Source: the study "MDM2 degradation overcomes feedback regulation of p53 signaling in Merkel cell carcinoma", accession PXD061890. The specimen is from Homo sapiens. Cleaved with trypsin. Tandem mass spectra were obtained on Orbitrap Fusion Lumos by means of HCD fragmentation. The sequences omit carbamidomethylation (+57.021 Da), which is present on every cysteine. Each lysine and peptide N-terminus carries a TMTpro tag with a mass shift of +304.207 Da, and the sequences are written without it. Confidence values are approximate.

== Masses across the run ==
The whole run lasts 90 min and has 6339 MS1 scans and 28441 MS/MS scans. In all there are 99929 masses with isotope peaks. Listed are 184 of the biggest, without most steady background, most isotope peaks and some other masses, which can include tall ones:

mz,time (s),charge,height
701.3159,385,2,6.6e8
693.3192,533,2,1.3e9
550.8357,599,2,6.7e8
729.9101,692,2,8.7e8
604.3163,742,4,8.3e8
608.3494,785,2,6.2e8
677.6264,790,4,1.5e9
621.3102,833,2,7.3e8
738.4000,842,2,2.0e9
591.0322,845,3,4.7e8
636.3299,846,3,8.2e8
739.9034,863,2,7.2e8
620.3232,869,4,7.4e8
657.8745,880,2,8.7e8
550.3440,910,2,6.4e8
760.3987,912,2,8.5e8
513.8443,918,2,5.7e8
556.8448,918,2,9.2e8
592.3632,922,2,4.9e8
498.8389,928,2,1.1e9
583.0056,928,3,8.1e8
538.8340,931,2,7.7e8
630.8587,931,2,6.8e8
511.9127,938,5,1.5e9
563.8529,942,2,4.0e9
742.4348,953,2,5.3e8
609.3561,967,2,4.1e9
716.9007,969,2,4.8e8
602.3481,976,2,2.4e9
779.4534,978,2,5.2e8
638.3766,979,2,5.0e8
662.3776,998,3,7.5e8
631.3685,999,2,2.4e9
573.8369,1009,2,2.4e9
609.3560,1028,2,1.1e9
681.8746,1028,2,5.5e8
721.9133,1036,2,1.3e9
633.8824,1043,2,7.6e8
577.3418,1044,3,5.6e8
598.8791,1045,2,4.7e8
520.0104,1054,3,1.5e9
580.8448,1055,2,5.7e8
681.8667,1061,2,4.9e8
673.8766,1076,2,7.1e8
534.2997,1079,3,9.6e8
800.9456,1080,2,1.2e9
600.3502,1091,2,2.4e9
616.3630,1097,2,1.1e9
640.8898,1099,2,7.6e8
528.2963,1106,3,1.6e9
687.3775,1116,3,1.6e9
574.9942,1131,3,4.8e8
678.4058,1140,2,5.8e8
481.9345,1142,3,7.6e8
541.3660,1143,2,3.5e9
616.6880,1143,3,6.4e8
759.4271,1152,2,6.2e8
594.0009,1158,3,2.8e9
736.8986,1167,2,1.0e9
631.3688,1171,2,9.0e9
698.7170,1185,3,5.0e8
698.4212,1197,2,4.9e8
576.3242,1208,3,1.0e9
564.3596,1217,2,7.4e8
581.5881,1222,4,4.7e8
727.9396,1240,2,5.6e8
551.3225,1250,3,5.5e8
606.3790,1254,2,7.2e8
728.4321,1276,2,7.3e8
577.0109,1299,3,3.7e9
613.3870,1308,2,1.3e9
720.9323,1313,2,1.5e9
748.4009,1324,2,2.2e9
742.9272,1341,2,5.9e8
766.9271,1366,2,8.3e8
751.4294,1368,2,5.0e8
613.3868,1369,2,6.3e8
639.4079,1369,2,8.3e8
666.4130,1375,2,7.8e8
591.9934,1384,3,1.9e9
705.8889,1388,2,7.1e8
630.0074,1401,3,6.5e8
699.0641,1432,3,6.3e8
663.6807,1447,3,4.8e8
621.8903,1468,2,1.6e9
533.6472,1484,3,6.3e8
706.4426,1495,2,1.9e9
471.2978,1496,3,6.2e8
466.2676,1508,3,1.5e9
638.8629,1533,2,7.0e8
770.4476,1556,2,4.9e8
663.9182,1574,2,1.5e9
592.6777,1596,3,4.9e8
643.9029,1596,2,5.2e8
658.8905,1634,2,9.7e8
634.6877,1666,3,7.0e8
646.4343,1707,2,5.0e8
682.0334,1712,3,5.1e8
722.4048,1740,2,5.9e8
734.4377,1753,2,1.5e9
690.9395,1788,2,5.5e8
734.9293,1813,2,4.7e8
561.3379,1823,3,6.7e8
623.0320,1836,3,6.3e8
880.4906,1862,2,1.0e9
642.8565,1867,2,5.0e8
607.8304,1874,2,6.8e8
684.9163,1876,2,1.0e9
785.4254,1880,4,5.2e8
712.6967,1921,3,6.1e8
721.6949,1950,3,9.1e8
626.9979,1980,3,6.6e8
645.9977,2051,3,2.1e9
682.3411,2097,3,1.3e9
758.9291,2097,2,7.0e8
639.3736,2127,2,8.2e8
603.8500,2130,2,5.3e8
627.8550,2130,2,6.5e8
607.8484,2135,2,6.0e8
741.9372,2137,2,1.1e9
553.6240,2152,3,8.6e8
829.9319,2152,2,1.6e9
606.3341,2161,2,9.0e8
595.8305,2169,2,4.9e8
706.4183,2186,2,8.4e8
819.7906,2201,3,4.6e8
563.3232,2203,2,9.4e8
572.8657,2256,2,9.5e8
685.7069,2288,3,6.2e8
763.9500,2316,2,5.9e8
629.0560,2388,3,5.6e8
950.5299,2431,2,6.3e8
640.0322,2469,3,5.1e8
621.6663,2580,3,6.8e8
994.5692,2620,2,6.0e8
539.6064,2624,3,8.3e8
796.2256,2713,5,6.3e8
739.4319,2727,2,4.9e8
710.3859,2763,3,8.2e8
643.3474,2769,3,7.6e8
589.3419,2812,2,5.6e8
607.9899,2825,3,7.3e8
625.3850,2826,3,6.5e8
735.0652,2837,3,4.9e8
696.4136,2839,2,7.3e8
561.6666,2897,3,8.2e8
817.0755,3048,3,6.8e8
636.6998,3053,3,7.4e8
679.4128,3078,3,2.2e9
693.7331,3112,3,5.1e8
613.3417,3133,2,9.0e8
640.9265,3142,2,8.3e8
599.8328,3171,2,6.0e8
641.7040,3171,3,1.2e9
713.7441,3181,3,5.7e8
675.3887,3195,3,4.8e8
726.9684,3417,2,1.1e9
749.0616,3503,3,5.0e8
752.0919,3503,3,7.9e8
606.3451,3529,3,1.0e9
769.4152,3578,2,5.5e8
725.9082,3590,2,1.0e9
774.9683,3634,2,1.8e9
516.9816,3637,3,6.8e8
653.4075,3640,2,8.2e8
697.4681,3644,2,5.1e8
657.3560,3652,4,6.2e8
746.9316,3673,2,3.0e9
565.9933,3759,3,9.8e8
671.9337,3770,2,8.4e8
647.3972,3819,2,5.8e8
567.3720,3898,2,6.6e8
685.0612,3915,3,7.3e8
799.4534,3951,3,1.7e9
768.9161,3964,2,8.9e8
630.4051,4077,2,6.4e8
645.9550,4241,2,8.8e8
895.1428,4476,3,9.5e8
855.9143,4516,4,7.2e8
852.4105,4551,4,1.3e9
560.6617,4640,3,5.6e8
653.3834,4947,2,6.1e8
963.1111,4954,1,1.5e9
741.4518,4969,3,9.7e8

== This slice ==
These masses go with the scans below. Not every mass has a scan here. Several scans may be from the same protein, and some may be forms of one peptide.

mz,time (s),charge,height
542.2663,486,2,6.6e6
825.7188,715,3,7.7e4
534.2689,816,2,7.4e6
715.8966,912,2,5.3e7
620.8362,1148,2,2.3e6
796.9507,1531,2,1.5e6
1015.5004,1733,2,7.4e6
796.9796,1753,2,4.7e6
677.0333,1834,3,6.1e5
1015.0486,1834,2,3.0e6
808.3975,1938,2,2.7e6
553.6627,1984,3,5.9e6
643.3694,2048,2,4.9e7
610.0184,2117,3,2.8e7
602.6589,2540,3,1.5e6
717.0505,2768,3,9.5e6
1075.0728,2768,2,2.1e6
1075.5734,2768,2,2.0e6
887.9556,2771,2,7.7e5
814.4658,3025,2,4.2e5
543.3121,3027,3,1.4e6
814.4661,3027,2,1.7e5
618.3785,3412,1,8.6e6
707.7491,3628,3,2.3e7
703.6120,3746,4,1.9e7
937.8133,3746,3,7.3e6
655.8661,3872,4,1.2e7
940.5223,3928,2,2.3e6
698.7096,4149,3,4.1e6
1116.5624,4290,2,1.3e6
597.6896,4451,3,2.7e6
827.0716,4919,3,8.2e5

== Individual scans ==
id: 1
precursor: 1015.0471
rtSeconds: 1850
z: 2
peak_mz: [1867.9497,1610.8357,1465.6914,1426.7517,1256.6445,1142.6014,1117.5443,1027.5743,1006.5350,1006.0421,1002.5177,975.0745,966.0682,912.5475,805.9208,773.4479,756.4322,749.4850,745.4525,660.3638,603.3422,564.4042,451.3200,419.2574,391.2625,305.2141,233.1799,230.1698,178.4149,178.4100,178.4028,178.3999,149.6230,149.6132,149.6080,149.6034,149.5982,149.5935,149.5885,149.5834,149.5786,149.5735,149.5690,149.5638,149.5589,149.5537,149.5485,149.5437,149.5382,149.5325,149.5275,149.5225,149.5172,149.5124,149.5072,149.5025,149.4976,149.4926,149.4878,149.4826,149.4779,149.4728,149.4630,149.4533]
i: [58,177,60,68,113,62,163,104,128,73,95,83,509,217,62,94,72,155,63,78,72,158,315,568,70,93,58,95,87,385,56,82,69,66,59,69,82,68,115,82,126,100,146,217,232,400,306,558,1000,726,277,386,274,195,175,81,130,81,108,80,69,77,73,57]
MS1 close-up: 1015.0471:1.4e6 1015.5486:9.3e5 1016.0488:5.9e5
Fragment annotation: y1 (451.3200); y2 (564.4042); y4 (749.4850); y5 (912.5475); y6 (1027.5743); y7 (1142.6014); y8 (1256.6445); y10 (1426.7517); y12 (1610.8357); y12(2+) (805.9208); b1 (419.2574); b3 (603.3422); b4 (660.3638); b5 (773.4479); b7 (1002.5177); b8 (1117.5443); b11 (1465.6914); a1 (391.2625); a5 (745.4525); prec-H2O(2+) (1006.0421); prec-NH3(2+) (1006.5350); intact tag (305.2141)
Proposed sequence: NPSGINDDYGQLK, 99%
Source protein: Nibrin (NBN, O60934)

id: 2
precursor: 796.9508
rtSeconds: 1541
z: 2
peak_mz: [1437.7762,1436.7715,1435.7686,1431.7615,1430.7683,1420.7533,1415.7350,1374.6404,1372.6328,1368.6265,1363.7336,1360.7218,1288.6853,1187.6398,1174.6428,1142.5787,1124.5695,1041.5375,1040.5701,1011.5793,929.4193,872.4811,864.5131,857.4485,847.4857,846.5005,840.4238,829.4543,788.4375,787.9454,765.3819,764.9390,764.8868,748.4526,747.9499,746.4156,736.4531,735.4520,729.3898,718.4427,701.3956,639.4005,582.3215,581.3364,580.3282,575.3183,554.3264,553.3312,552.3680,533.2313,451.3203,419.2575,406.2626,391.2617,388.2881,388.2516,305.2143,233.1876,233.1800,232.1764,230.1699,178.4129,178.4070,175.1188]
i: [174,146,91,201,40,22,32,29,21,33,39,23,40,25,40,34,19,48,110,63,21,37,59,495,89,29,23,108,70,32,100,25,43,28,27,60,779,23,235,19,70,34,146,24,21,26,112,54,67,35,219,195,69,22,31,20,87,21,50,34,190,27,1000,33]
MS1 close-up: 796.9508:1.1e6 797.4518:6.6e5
Fragment annotation: y1 (451.3203); y2 (552.3680); y3 (639.4005); y4 (736.4531); y5 (864.5131); y6 (1011.5793); y7 (1174.6428); b1 (419.2575); b2 (582.3215); b3 (729.3898); b4 (857.4485); b6 (1041.5375); b7 (1142.5787); y4-H2O (718.4427); y5-H2O (846.5005); y5-NH3 (847.4857); b4-NH3 (840.4238); b7-H2O (1124.5695); a1 (391.2617); a2 (554.3264); a3 (701.3956); a4 (829.4543); prec-H2O(2+) (787.9454); prec-NH3(2+) (788.4375); intact tag (305.2143)
Proposed sequence: NYFQPSTK, 99%
Source protein: Nibrin (NBN, O60934)

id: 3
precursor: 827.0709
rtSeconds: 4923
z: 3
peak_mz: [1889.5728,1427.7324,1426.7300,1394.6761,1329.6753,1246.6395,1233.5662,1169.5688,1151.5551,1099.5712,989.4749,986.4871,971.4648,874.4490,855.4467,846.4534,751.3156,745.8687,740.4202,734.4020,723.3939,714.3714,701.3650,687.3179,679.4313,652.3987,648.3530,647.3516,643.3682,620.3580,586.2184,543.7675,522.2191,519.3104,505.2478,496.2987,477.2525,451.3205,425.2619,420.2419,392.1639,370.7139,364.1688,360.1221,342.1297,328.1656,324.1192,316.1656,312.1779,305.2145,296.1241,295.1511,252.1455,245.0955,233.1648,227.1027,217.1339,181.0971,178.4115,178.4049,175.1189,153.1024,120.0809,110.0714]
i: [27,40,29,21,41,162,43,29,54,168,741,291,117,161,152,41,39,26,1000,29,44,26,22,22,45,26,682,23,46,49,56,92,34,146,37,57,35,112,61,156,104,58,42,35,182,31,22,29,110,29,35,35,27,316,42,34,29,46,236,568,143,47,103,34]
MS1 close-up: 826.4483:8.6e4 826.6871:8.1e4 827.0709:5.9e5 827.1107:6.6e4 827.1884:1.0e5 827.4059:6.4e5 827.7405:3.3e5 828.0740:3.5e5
Fragment annotation: y1 (175.1189); y2 (312.1779); y3 (425.2619); y4 (496.2987); y5 (643.3682); y6 (740.4202); y6(2+) (370.7139); y7 (855.4467); y8 (986.4871); y9 (1099.5712); y10 (1246.6395); y12(2+) (745.8687); b1 (420.2419); b2 (519.3104); b3 (648.3530); b5 (874.4490); b6 (989.4749); b8 (1233.5662); y2-NH3 (295.1511); y6-NH3 (723.3939); y11-CH4SO (1329.6753); y12-CH4SO (1426.7300); b6-H2O (971.4648); b8-CH4SO (1169.5688); a3 (620.3580); a5 (846.4534); EP internal (227.1027); PM[Oxidation] internal (245.0955); PFA internal (316.1656); PED-H2O internal (324.1192); PED internal (342.1297); DPM[Oxidation] internal (360.1221); PM[Oxidation]F internal (392.1639); PM[Oxidation]FL internal (505.2478); PEDPM[Oxidation] internal (586.2184); PM[Oxidation]FLMD internal (751.3156); immonium H (110.0714); immonium F (120.0809); intact tag (305.2145); y12-CH4SO iso1 (1427.7324)
Proposed sequence: DVEPEDPM[Oxidation]FLMDPFAIHR, 99%
Source protein: Myeloid leukemia factor 2 (MLF2, Q15773)

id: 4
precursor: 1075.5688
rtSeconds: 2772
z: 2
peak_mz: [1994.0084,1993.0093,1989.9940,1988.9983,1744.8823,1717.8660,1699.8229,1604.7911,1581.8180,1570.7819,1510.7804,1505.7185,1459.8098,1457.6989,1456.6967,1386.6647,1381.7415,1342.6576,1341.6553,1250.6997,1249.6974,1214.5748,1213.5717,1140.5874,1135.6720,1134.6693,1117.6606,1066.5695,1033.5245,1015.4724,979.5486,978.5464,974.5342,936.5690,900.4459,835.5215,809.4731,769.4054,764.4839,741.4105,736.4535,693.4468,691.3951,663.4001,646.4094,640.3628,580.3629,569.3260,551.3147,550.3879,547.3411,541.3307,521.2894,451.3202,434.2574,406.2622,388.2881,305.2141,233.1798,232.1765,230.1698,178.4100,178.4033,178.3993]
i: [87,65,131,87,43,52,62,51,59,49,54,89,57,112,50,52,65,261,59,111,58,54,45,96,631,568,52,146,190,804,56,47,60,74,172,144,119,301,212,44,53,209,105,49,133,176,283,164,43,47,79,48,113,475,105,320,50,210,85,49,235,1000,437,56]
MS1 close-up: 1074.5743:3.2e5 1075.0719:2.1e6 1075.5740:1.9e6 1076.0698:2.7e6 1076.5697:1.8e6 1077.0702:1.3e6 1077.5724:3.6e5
Fragment annotation: y1 (451.3202); y2 (580.3629); y3 (693.4468); y4 (764.4839); y5 (835.5215); y6 (936.5690); y8 (1134.6693); y9 (1249.6974); b1 (406.2622); b2 (569.3260); b3 (640.3628); b4 (769.4054); b5 (900.4459); b6 (1015.4724); b8 (1213.5717); b11 (1456.6967); b2-H2O (551.3147); a2 (541.3307); a4 (741.4105); intact tag (305.2141); y8 iso1 (1135.6720); b8 iso1 (1214.5748); y9 iso1 (1250.6997); b11 iso1 (1457.6989)
Proposed sequence: TYAEMDPTTAALEK selected as M+1, 99%
Source protein: Histone acetyltransferase KAT8 (KAT8, Q9H7Z6)

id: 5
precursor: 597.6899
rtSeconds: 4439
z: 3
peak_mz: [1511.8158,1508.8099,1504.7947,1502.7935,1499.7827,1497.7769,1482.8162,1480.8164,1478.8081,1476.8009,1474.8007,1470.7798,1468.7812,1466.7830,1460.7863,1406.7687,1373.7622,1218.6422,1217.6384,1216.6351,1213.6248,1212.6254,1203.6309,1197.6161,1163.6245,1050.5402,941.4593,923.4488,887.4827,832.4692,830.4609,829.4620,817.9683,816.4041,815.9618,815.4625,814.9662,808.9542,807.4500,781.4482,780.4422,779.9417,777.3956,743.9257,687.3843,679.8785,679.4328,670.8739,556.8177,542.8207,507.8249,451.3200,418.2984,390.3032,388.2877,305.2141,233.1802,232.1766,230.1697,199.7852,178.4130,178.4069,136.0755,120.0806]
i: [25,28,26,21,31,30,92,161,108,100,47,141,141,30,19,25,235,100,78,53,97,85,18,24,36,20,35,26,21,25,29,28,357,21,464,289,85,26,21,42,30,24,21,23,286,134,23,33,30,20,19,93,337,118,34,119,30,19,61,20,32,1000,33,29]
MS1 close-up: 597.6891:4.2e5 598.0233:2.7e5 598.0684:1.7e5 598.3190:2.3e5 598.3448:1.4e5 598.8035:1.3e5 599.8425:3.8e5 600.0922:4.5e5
Fragment annotation: y1 (451.3200); y3 (679.4328); y4 (830.4609); y5 (887.4827); y6 (1050.5402); y7 (1163.6245); y9 (1373.7622); y9(2+) (687.3843); b1 (418.2984); a1 (390.3032); immonium Y (136.0755); intact tag (305.2141)
Proposed sequence: IPILYGEVEK, carrying a sodium ion in place of a proton (+21.982 Da) at an undetermined site, 90%
Source protein: Methionine adenosyltransferase 2 subunit beta (MAT2B, Q9NZL9)

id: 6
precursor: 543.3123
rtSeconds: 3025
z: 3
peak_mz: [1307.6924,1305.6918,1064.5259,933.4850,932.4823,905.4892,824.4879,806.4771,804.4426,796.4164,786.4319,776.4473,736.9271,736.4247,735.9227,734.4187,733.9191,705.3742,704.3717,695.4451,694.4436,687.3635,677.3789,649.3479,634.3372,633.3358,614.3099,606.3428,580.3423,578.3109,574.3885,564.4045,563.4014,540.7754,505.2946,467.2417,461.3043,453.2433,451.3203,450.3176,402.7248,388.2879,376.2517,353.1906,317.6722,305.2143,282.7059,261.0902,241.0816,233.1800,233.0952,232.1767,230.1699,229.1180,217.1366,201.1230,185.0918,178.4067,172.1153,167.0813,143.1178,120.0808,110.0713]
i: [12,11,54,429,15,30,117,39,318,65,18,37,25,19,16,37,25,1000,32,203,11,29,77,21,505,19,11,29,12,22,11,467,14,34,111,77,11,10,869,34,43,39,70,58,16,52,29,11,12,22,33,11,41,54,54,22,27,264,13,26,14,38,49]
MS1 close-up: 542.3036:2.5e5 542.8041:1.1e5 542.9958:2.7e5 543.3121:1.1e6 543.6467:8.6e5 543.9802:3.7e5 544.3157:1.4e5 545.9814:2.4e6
Fragment annotation: y1 (451.3203); y2 (564.4045); y2(2+) (282.7059); y3 (695.4451); y4 (824.4879); b1 (376.2517); b2 (505.2946); b3 (634.3372); b4 (705.3742); b5 (804.4426); b6 (933.4850); b7 (1064.5259); y4-H2O (806.4771); b4-H2O (687.3635); b5-H2O (786.4319); a3 (606.3428); a4 (677.3789); a5 (776.4473); a6 (905.4892); VE-CO internal (201.1230); VE internal (229.1180); EM-CO internal (233.0952); EM internal (261.0902); intact tag (305.2143)
Proposed sequence: AEEAVEMLK, 99%
Source protein: tRNA-specific adenosine deaminase 2 (ADAT2, Q7Z6V5)

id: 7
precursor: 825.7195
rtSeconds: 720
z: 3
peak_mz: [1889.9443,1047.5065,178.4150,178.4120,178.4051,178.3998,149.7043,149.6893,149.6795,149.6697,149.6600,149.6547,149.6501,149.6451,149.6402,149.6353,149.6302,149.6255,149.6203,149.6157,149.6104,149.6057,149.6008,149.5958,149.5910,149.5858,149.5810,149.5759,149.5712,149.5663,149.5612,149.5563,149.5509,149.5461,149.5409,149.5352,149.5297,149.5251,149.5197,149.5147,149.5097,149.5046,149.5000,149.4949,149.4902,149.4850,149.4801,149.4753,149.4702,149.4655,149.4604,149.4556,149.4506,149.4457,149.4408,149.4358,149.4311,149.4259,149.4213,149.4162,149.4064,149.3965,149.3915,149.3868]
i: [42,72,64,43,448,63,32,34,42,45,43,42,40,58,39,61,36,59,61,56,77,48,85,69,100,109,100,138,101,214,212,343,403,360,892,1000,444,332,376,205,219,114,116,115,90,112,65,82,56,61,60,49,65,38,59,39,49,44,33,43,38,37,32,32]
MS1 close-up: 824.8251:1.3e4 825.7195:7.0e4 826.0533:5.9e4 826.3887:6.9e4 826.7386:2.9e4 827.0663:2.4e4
Fragment annotation: y10 (1047.5065)
Proposed sequence: M[Oxidation]SPMGTASGSNSPTSDSASVQR, 55%
Source protein: AN1-type zinc finger protein 5 (ZFAND5, O76080), if the peptide is right

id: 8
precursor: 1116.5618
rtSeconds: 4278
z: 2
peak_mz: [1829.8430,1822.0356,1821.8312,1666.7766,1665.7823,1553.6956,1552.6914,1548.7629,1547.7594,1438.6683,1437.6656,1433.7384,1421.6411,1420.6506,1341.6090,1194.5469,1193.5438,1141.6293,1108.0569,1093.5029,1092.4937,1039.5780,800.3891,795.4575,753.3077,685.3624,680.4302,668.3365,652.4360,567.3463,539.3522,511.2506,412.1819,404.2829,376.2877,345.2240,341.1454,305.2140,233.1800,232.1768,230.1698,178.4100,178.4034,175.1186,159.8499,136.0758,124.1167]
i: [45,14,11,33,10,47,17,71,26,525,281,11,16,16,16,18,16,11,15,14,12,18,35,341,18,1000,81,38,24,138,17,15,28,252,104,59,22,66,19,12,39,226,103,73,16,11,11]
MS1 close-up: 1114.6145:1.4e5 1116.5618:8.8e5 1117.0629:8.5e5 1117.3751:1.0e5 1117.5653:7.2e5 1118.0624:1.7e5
Fragment annotation: y1 (175.1186); y3 (345.2240); y6 (685.3624); y7 (800.3891); y9 (1092.4937); y10 (1193.5438); y12 (1437.6656); y13 (1552.6914); y14 (1665.7823); b1 (404.2829); b2 (567.3463); b3 (680.4302); b4 (795.4575); b6 (1039.5780); b10 (1547.7594); y6-NH3 (668.3365); y12-NH3 (1420.6506); a1 (376.2877); a2 (539.3522); a3 (652.4360); prec-NH3(2+) (1108.0569); PNE internal (341.1454); PNEA internal (412.1819); PNEAV internal (511.2506); PFTYED internal (753.3077); immonium Y (136.0758); intact tag (305.2140); y9 iso1 (1093.5029); y10 iso1 (1194.5469)
Proposed sequence: VYIDPFTYEDPNEAVR, 99%
Source protein: Ephrin type-B receptor 3 (EPHB3, P54753) (or a close relative)

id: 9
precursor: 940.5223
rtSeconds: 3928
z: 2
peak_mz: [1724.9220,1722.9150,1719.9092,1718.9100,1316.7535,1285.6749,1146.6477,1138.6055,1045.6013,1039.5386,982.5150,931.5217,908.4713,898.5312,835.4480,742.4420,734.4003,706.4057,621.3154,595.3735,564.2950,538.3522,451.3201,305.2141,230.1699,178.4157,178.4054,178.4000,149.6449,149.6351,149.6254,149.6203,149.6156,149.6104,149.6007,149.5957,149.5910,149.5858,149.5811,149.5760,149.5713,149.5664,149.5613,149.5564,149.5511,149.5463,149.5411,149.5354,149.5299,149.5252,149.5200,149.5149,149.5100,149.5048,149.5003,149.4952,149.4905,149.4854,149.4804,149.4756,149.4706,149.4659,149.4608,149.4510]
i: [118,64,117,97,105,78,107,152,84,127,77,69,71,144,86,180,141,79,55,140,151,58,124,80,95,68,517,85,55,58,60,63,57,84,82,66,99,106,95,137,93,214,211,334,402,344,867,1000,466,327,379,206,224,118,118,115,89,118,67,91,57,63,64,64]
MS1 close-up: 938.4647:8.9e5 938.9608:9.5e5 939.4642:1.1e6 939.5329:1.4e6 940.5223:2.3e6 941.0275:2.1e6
Fragment annotation: y1 (451.3201); y2 (538.3522); y3 (595.3735); y4 (742.4420); y6 (898.5312); y7 (1045.6013); y8 (1146.6477); y10 (1316.7535); b3 (564.2950); b4 (621.3154); b5 (734.4003); b6 (835.4480); b7 (982.5150); b8 (1039.5386); b9 (1138.6055); b10 (1285.6749); a5 (706.4057); prec-H2O(2+) (931.5217); intact tag (305.2141)
Proposed sequence: SGDGITFGVFGSK, 99%
Source protein: Nibrin (NBN, O60934)

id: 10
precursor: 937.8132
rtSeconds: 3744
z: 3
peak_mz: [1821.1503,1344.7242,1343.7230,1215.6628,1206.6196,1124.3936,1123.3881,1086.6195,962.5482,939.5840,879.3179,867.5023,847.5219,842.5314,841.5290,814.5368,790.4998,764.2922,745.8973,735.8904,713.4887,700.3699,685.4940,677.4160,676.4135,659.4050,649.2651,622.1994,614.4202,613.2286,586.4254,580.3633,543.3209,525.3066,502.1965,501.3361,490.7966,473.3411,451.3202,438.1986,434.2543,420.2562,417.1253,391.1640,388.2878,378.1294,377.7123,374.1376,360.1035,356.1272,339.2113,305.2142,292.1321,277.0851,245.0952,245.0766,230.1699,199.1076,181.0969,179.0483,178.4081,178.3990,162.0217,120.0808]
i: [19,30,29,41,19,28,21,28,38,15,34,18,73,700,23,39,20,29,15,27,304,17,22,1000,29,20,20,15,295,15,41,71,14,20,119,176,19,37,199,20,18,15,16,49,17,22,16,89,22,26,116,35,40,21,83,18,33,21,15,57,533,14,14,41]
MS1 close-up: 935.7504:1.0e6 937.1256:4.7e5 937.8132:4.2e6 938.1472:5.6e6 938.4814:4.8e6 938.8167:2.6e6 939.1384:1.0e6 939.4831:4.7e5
Fragment annotation: y1 (451.3202); y2 (580.3633); y3 (677.4160); y3(2+) (339.2113); y4 (790.4998); y5 (847.5219); y6 (962.5482); y8 (1206.6196); b2 (501.3361); b3 (614.4202); b4 (713.4887); b5 (842.5314); b6 (939.5840); b7 (1086.6195); b8 (1215.6628); b9 (1343.7230); y3-H2O (659.4050); a2 (473.3411); a3 (586.4254); a4 (685.4940); a5 (814.5368); DE internal (245.0766); PM[Oxidation] internal (245.0952); M[Oxidation]E internal (277.0851); EPM[Oxidation]-H2O internal (356.1272); DDE internal (360.1035); EPM[Oxidation] internal (374.1376); FDD internal (378.1294); QFD internal (391.1640); DEDG internal (417.1253); PM[Oxidation]EQ internal (502.1965); PM[Oxidation]EQF internal (649.2651); PM[Oxidation]EQFD internal (764.2922); immonium F (120.0808); intact tag (305.2142); b9 iso1 (1344.7242)
Proposed sequence: PVIVEPM[Oxidation]EQFDDEDGLPEK, 99%
Source protein: Paraspeckle component 1 (PSPC1, Q8WXF1)

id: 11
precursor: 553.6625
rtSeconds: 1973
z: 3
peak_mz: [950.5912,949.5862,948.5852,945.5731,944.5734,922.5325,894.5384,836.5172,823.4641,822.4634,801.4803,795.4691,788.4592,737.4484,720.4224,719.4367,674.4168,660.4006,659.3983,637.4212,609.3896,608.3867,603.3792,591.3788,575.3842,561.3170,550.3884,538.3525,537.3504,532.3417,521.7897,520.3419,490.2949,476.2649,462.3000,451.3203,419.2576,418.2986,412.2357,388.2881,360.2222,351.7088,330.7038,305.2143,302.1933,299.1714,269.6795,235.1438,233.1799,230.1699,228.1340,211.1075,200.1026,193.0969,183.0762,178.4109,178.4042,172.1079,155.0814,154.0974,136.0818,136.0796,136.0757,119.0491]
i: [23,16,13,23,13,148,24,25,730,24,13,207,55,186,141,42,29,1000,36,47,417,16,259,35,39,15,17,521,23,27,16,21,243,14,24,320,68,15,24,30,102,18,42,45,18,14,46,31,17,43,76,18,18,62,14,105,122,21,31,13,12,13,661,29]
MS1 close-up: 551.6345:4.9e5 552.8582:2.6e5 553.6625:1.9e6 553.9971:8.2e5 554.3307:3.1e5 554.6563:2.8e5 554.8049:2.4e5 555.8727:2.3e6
Fragment annotation: y1 (451.3203); y2 (550.3884); y3 (637.4212); b1 (418.2986); b2 (532.3417); b3 (603.3792); b4 (674.4168); b5 (788.4592); a3 (575.3842); immonium Y (136.0757); intact tag (305.2143)
Proposed sequence: INAANYASVK, 99%
Source protein: Putative protein-lysine deacylase ABHD14B (ABHD14B, Q96IU4)

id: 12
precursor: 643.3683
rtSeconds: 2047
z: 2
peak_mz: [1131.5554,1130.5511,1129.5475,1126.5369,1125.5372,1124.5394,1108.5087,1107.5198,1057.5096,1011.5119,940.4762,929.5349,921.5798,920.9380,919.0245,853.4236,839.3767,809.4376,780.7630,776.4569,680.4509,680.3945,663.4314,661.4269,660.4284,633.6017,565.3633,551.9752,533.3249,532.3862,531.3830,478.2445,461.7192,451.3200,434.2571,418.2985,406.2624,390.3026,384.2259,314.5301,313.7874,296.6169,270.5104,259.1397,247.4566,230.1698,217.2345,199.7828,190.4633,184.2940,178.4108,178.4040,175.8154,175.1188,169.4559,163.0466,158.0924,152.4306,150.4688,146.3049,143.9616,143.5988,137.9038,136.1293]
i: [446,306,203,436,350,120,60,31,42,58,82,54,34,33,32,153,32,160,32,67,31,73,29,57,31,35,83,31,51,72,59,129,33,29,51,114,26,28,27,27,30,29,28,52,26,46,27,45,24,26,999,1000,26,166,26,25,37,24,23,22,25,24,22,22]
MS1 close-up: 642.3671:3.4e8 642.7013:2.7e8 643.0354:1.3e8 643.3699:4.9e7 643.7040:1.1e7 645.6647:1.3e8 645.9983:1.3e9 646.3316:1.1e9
Fragment annotation: no ion series assigned
Proposed sequence: unidentified
Seems to contain ions of: EVFEMATR (2+), giving y1 (175.1188); y4 (478.2445); b2 (533.3249); b3 (680.3945); b4 (809.4376); y7 (853.4236); b5 (940.4762); b6 (1011.5119)

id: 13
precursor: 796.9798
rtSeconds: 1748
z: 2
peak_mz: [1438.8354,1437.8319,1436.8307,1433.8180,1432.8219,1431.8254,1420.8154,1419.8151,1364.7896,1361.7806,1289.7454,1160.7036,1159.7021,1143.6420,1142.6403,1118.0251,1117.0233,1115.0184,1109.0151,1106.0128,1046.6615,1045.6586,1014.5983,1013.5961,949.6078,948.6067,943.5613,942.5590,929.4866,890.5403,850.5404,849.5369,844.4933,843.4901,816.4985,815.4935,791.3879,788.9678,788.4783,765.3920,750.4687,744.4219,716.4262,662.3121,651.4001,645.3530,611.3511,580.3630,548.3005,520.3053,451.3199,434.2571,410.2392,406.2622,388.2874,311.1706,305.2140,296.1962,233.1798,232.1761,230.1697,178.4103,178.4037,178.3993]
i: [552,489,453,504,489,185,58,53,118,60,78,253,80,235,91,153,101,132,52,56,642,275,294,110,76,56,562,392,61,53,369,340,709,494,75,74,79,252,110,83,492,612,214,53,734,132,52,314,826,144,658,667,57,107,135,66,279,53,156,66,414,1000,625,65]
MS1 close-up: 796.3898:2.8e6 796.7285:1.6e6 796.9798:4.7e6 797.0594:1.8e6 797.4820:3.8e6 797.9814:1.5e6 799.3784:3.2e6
Fragment annotation: y1 (451.3199); y2 (580.3630); y3 (651.4001); y4 (750.4687); y5 (849.5369); y6 (948.6067); y7 (1045.6586); y8 (1159.7021); b1 (434.2571); b2 (548.3005); b3 (645.3530); b4 (744.4219); b5 (843.4901); b6 (942.5590); b7 (1013.5961); b8 (1142.6403); a1 (406.2622); a2 (520.3053); a4 (716.4262); a5 (815.4935); PVV internal (296.1962); NPV internal (311.1706); NPVV internal (410.2392); intact tag (305.2140); a5 iso1 (816.4985); y5 iso1 (850.5404)
Proposed sequence: ENPVVVAEK, 99%
Source protein: AN1-type zinc finger protein 5 (ZFAND5, O76080)

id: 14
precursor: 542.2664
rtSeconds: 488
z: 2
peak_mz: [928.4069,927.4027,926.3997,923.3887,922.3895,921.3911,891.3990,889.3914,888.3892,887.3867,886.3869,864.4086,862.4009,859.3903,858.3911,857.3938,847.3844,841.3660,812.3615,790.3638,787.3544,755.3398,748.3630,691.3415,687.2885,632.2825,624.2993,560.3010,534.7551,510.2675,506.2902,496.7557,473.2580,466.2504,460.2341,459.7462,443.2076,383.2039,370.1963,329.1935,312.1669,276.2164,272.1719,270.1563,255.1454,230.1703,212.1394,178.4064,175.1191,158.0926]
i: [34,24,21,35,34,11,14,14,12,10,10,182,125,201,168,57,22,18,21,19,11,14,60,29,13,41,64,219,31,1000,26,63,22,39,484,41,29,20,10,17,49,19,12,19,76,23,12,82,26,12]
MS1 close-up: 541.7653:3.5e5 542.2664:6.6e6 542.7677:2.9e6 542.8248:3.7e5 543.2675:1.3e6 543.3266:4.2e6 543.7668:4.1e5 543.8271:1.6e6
Fragment annotation: y1 (175.1191); y2 (272.1719); y3 (329.1935); y4 (460.2341); y6 (632.2825); b3 (624.2993); b4 (755.3398); b5 (812.3615); y1-NH3 (158.0926); y2-NH3 (255.1454); y3-NH3 (312.1669); y4-NH3 (443.2076); b3-CH4SO (560.3010); b4-CH4SO (691.3415); b5-CH4SO (748.3630); b6-H2O (891.3990); prec-CH4SO(2+) (510.2675)
Proposed sequence: M[Oxidation]GDMGPR, 99%
Source protein: Paraspeckle component 1 (PSPC1, Q8WXF1)

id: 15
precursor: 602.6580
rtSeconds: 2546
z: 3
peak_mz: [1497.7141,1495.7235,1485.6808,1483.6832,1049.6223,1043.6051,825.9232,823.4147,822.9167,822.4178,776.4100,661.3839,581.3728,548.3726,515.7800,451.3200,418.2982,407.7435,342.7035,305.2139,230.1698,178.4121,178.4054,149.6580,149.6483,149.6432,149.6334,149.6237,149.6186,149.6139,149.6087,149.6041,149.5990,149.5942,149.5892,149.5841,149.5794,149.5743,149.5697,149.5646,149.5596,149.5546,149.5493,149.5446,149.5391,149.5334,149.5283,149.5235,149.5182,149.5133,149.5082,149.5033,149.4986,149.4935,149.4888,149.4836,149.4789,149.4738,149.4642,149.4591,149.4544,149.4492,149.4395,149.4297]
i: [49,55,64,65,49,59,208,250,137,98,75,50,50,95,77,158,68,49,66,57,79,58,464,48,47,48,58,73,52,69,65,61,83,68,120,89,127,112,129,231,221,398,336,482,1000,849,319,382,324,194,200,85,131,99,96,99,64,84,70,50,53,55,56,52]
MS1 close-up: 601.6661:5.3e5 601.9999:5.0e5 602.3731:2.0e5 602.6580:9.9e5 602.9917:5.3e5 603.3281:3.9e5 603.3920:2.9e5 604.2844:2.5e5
Fragment annotation: y1 (451.3200); y2 (548.3726); y6(2+) (515.7800); b1 (418.2982); b3 (661.3839); b4 (776.4100); intact tag (305.2139)
Proposed sequence: LQDDSEMLPK, carrying a sodium ion in place of a proton (+21.982 Da) at an undetermined site, 40%
Source protein: Nibrin (NBN, O60934), if the peptide is right

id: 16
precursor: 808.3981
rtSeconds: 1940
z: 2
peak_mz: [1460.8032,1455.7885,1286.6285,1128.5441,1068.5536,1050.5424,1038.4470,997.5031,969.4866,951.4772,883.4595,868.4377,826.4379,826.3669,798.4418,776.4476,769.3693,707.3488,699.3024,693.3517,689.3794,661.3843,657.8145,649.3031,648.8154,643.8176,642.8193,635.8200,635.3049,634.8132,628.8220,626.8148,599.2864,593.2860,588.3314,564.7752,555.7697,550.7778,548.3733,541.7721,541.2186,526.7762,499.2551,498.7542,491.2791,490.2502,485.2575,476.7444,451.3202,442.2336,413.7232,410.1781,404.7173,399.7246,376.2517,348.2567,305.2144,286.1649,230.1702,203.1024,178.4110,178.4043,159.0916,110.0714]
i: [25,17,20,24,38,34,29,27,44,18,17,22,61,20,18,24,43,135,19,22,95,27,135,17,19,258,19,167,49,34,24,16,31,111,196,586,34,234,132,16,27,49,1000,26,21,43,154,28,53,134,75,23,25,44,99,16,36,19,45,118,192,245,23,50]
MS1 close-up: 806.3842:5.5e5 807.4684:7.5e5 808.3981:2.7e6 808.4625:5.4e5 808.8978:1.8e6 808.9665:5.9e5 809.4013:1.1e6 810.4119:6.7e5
Fragment annotation: y2 (203.1024); b1 (376.2517); b3 (588.3314); b4 (689.3794); b5 (826.4379); b6 (883.4595); b6(2+) (442.2336); b7 (997.5031); b7(2+) (499.2551); b8 (1128.5441); b8(2+) (564.7752); b9(2+) (657.8145); b10(2+) (707.3488); b7-H2O(2+) (490.2502); b8-H2O(2+) (555.7697); b9-H2O(2+) (648.8154); b9-NH3(2+) (649.3031); a1 (348.2567); a4 (661.3843); a5 (798.4418); THGN internal (410.1781); immonium H (110.0714); immonium W (159.0916); intact tag (305.2144)
Proposed sequence: APDTHGNMWVPS, 99%
Source protein: Tyrosyl-DNA phosphodiesterase 1 (TDP1, Q9NUW8)

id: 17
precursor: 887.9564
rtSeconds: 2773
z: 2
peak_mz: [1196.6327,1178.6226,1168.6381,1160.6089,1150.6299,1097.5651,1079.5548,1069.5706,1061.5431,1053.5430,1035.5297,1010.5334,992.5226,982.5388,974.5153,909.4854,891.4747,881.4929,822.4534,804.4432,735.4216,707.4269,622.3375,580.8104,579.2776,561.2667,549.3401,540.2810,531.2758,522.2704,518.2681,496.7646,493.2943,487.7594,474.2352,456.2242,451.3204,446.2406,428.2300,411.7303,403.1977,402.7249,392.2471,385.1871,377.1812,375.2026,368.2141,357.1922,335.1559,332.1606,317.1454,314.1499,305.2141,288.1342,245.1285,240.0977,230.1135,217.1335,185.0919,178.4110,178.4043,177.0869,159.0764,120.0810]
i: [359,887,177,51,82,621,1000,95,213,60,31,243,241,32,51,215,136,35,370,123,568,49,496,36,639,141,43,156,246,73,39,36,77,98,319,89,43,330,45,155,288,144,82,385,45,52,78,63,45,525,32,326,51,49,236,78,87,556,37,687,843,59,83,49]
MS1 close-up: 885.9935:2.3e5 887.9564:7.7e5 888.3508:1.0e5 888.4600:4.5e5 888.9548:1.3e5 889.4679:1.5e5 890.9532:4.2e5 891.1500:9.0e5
Fragment annotation: y2 (177.0869); y4 (335.1559); y6 (579.2776); b1 (392.2471); b2 (493.2943); b3 (622.3375); b4 (735.4216); b5 (822.4534); b6 (909.4854); b7 (1010.5334); b8 (1097.5651); b9 (1196.6327); y2-H2O (159.0764); y3-H2O (230.1135); y4-H2O (317.1454); y6-H2O (561.2667); b5-H2O (804.4432); b6-H2O (891.4747); b7-H2O (992.5226); b8-H2O (1079.5548); b9-H2O (1178.6226); a4 (707.4269); a6 (881.4929); a7 (982.5388); a8 (1069.5706); a9 (1168.6381); PF-CO internal (217.1335); PF internal (245.1285); PFS-H2O internal (314.1499); PFS internal (332.1606); FSAA internal (377.1812); PFSA internal (403.1977); PFSAA internal (474.2352); immonium F (120.0810); intact tag (305.2141)
Proposed sequence: STELSSTSVPFSAAS, 99%
Source protein: Transcription factor MafK (MAFK, O60675)

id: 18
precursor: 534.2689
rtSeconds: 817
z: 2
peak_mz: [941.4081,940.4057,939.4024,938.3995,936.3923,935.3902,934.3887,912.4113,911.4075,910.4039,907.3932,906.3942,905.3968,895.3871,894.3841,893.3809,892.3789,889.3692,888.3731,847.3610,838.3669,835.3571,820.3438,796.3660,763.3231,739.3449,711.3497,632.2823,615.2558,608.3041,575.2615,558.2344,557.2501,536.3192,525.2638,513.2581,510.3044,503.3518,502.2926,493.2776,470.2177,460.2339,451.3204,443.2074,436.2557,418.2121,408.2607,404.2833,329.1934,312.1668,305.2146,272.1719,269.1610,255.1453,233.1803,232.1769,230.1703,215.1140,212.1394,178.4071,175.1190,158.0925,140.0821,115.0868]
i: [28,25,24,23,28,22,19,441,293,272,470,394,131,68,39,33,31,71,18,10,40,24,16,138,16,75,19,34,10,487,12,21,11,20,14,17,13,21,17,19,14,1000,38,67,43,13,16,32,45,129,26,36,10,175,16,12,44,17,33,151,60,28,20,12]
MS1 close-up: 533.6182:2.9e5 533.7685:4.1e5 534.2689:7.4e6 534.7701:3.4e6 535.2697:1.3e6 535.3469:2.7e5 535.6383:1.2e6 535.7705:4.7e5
Relative to scan 14, this peptide measures about 15.99 Da lighter. The peaks in common include scan 14's y1, y2, y3, y4 and y6. Shifted by that mass: scan 14's b3 to 608.3041, b4 to 739.3449, b5 to 796.3660.
Fragment annotation: y1 (175.1190); y2 (272.1719); y3 (329.1934); y4 (460.2339); y5 (575.2615); y6 (632.2823); b1 (436.2557); b2 (493.2776); b3 (608.3041); b4 (739.3449); b5 (796.3660); y1-NH3 (158.0925); y2-NH3 (255.1453); y3-NH3 (312.1668); y4-NH3 (443.2074); y5-H2O (557.2501); y5-NH3 (558.2344); y6-NH3 (615.2558); a1 (408.2607); a4 (711.3497); prec-H2O(2+) (525.2638); intact tag (305.2146)
Proposed sequence: MGDMGPR, 99%
Source protein: Paraspeckle component 1 (PSPC1, Q8WXF1)

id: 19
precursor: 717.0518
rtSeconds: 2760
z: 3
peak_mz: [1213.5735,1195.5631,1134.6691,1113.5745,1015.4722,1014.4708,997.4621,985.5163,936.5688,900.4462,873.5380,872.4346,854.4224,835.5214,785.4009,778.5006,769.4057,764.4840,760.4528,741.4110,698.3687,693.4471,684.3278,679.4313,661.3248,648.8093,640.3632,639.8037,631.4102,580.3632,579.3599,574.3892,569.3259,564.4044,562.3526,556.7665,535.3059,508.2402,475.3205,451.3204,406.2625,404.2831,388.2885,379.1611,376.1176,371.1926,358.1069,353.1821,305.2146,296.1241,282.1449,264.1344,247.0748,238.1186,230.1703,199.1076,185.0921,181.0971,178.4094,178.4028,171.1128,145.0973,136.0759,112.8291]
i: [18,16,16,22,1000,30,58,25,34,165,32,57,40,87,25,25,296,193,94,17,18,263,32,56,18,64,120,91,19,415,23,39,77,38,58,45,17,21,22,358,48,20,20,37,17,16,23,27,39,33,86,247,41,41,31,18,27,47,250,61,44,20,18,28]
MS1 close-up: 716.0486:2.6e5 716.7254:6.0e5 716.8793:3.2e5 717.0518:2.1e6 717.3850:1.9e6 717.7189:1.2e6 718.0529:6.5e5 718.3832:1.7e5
Fragment annotation: y1 (451.3204); y2 (580.3632); y3 (693.4471); y4 (764.4840); y5 (835.5214); y6 (936.5688); y8 (1134.6691); b1 (406.2625); b2 (569.3259); b3 (640.3632); b4 (769.4057); b5 (900.4462); b6 (1015.4722); b8 (1213.5735); y2-H2O (562.3526); b6-H2O (997.4621); b8-H2O (1195.5631); a4 (741.4110); PT-CO internal (171.1128); PT-H2O internal (181.0971); PT internal (199.1076); MD internal (247.0748); EMD-H2O internal (358.1069); PTTA internal (371.1926); EMD internal (376.1176); immonium Y (136.0759); intact tag (305.2146)
Proposed sequence: TYAEMDPTTAALEK, 99%
Source protein: Histone acetyltransferase KAT8 (KAT8, Q9H7Z6)

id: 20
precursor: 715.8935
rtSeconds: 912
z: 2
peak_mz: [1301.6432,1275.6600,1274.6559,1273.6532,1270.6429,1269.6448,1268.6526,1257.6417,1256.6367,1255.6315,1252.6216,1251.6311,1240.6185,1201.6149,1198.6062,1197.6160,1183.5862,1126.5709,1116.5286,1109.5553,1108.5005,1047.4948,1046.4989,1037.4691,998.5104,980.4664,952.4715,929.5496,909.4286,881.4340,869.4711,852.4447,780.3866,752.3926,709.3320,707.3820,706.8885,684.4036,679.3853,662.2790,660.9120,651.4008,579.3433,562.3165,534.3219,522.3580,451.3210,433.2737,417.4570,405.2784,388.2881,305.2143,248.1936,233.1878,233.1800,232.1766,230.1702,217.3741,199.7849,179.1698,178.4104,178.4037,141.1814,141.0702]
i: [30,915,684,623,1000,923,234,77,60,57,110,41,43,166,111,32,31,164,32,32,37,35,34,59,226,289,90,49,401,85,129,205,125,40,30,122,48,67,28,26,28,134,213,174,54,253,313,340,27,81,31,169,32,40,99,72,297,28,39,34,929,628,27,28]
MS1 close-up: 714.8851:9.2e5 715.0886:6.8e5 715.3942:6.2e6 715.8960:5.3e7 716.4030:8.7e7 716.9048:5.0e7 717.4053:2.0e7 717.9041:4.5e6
Fragment annotation: y1 (451.3210); y2 (522.3580); y3 (651.4008); y6 (998.5104); b1 (433.2737); b4 (780.3866); b5 (909.4286); b6 (980.4664); a1 (405.2784); a4 (752.3926); a5 (881.4340); a6 (952.4715); prec-H2O(2+) (706.8885); prec-NH3(2+) (707.3820); intact tag (305.2143)
Proposed sequence: QAM[Oxidation]EEAK, 90%
Source protein: Nebulin (NEB, P20929)

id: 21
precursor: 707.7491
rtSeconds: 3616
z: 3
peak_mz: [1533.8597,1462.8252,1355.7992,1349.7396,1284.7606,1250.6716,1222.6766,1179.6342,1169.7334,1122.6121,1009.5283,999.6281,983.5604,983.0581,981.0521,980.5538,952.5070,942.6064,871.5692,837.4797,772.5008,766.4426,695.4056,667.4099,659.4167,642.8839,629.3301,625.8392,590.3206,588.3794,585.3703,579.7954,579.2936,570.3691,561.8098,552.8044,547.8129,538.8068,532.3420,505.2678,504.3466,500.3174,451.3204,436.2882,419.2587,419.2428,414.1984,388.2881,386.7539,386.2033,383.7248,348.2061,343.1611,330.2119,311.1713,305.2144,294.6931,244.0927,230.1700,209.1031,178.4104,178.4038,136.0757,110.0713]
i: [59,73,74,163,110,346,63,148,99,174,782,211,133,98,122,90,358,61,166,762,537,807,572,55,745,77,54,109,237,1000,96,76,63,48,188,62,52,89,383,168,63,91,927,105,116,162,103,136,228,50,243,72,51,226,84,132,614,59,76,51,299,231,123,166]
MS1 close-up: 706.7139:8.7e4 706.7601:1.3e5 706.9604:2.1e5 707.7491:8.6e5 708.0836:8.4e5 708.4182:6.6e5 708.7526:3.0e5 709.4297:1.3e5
Fragment annotation: no ion series assigned
Proposed sequence: no reliable match

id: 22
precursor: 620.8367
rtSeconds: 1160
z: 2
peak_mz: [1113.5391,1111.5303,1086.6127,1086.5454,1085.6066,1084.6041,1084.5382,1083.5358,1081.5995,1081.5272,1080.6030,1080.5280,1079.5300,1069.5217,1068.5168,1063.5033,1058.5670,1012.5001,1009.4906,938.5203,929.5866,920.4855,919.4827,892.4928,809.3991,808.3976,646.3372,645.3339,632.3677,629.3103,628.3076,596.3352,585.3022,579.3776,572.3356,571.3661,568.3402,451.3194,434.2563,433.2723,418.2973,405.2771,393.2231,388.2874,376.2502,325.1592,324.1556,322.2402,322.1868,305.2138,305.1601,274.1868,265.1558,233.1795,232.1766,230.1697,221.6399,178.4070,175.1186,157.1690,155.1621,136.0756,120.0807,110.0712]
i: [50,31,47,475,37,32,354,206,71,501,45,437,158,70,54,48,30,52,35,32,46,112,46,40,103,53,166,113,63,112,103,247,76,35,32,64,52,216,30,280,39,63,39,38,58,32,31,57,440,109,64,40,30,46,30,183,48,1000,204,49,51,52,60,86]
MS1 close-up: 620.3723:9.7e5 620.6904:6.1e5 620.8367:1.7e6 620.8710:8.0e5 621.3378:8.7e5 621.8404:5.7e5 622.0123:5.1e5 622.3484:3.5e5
Fragment annotation: no ion series assigned
Proposed sequence: not identified

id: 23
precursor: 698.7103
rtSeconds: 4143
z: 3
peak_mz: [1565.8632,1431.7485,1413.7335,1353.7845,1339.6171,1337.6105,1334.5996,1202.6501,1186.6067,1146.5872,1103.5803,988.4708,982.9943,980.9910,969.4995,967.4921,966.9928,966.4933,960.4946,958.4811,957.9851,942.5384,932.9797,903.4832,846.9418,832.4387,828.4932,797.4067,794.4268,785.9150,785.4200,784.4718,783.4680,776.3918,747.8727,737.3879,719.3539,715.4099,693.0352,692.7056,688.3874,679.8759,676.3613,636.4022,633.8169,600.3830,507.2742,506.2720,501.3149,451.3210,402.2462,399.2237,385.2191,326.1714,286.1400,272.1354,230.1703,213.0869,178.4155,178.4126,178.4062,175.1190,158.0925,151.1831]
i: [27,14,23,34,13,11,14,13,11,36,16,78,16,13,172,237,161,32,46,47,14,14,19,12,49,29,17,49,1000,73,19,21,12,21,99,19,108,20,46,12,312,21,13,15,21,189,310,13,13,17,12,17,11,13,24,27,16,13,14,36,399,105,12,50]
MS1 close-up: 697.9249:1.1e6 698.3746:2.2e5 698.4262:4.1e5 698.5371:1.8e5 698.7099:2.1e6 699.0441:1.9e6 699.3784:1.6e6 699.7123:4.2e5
Fragment annotation: no ion series assigned
Proposed sequence: unknown

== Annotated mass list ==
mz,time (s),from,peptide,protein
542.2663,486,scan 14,M[Oxidation]GDMGPR,PSPC1
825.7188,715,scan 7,M[Oxidation]SPMGTASGSNSPTSDSASVQR (uncertain),"ZFAND5, if the peptide is right"
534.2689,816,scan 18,MGDMGPR,PSPC1
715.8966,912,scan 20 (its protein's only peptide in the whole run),QAM[Oxidation]EEAK,NEB (rests on one peptide)
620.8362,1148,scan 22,unknown,-
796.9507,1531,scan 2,NYFQPSTK,NBN
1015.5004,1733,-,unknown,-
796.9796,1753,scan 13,ENPVVVAEK,ZFAND5
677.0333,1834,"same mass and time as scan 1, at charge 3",NPSGINDDYGQLK,NBN
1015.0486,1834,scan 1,NPSGINDDYGQLK,NBN
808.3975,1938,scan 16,APDTHGNMWVPS,TDP1
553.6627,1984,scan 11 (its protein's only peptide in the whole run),INAANYASVK,ABHD14B (rests on one peptide)
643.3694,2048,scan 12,unknown,-
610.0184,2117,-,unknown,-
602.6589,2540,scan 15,"LQDDSEMLPK plus a sodium ion in place of a proton (+21.982 Da), site not determined (only a guess)","NBN, if the peptide is right"
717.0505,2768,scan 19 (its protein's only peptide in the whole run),TYAEMDPTTAALEK,KAT8 (rests on one peptide)
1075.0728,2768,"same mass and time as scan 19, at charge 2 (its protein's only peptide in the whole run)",TYAEMDPTTAALEK,KAT8 (rests on one peptide)
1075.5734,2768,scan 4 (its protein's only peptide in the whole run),TYAEMDPTTAALEK selected as M+1,KAT8 (rests on one peptide)
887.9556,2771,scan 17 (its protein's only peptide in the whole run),STELSSTSVPFSAAS,MAFK (rests on one peptide)
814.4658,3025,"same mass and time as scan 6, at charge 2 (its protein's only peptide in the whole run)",AEEAVEMLK,ADAT2 (rests on one peptide)
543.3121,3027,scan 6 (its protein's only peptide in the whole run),AEEAVEMLK,ADAT2 (rests on one peptide)
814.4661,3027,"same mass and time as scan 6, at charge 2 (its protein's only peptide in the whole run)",AEEAVEMLK,ADAT2 (rests on one peptide)
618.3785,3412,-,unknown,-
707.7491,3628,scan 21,unknown,-
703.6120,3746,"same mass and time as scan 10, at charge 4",PVIVEPM[Oxidation]EQFDDEDGLPEK,PSPC1
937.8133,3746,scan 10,PVIVEPM[Oxidation]EQFDDEDGLPEK,PSPC1
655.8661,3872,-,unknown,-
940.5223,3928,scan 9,SGDGITFGVFGSK,NBN
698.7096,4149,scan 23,unknown,-
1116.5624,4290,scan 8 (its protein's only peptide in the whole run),VYIDPFTYEDPNEAVR,EPHB3 (or a close relative) (rests on one peptide)
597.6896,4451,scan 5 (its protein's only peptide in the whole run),IPILYGEVEK + a sodium ion in place of a proton (+21.982 Da) (site open),MAT2B (rests on one peptide)
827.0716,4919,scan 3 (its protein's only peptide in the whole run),DVEPEDPM[Oxidation]FLMDPFAIHR,MLF2 (rests on one peptide)

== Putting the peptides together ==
- Scans 1, 2 and 9: 3 peptides of Nibrin (NBN, O60934). These scans cover residues 93-105, 457-464 and 671-683 of its 754 residues. Scan 15 may belong here too.
- Scans 10, 14 and 18: 2 peptides of Paraspeckle component 1 (PSPC1, Q8WXF1). These scans cover residues 229-247 and 393-399 of its 523 residues.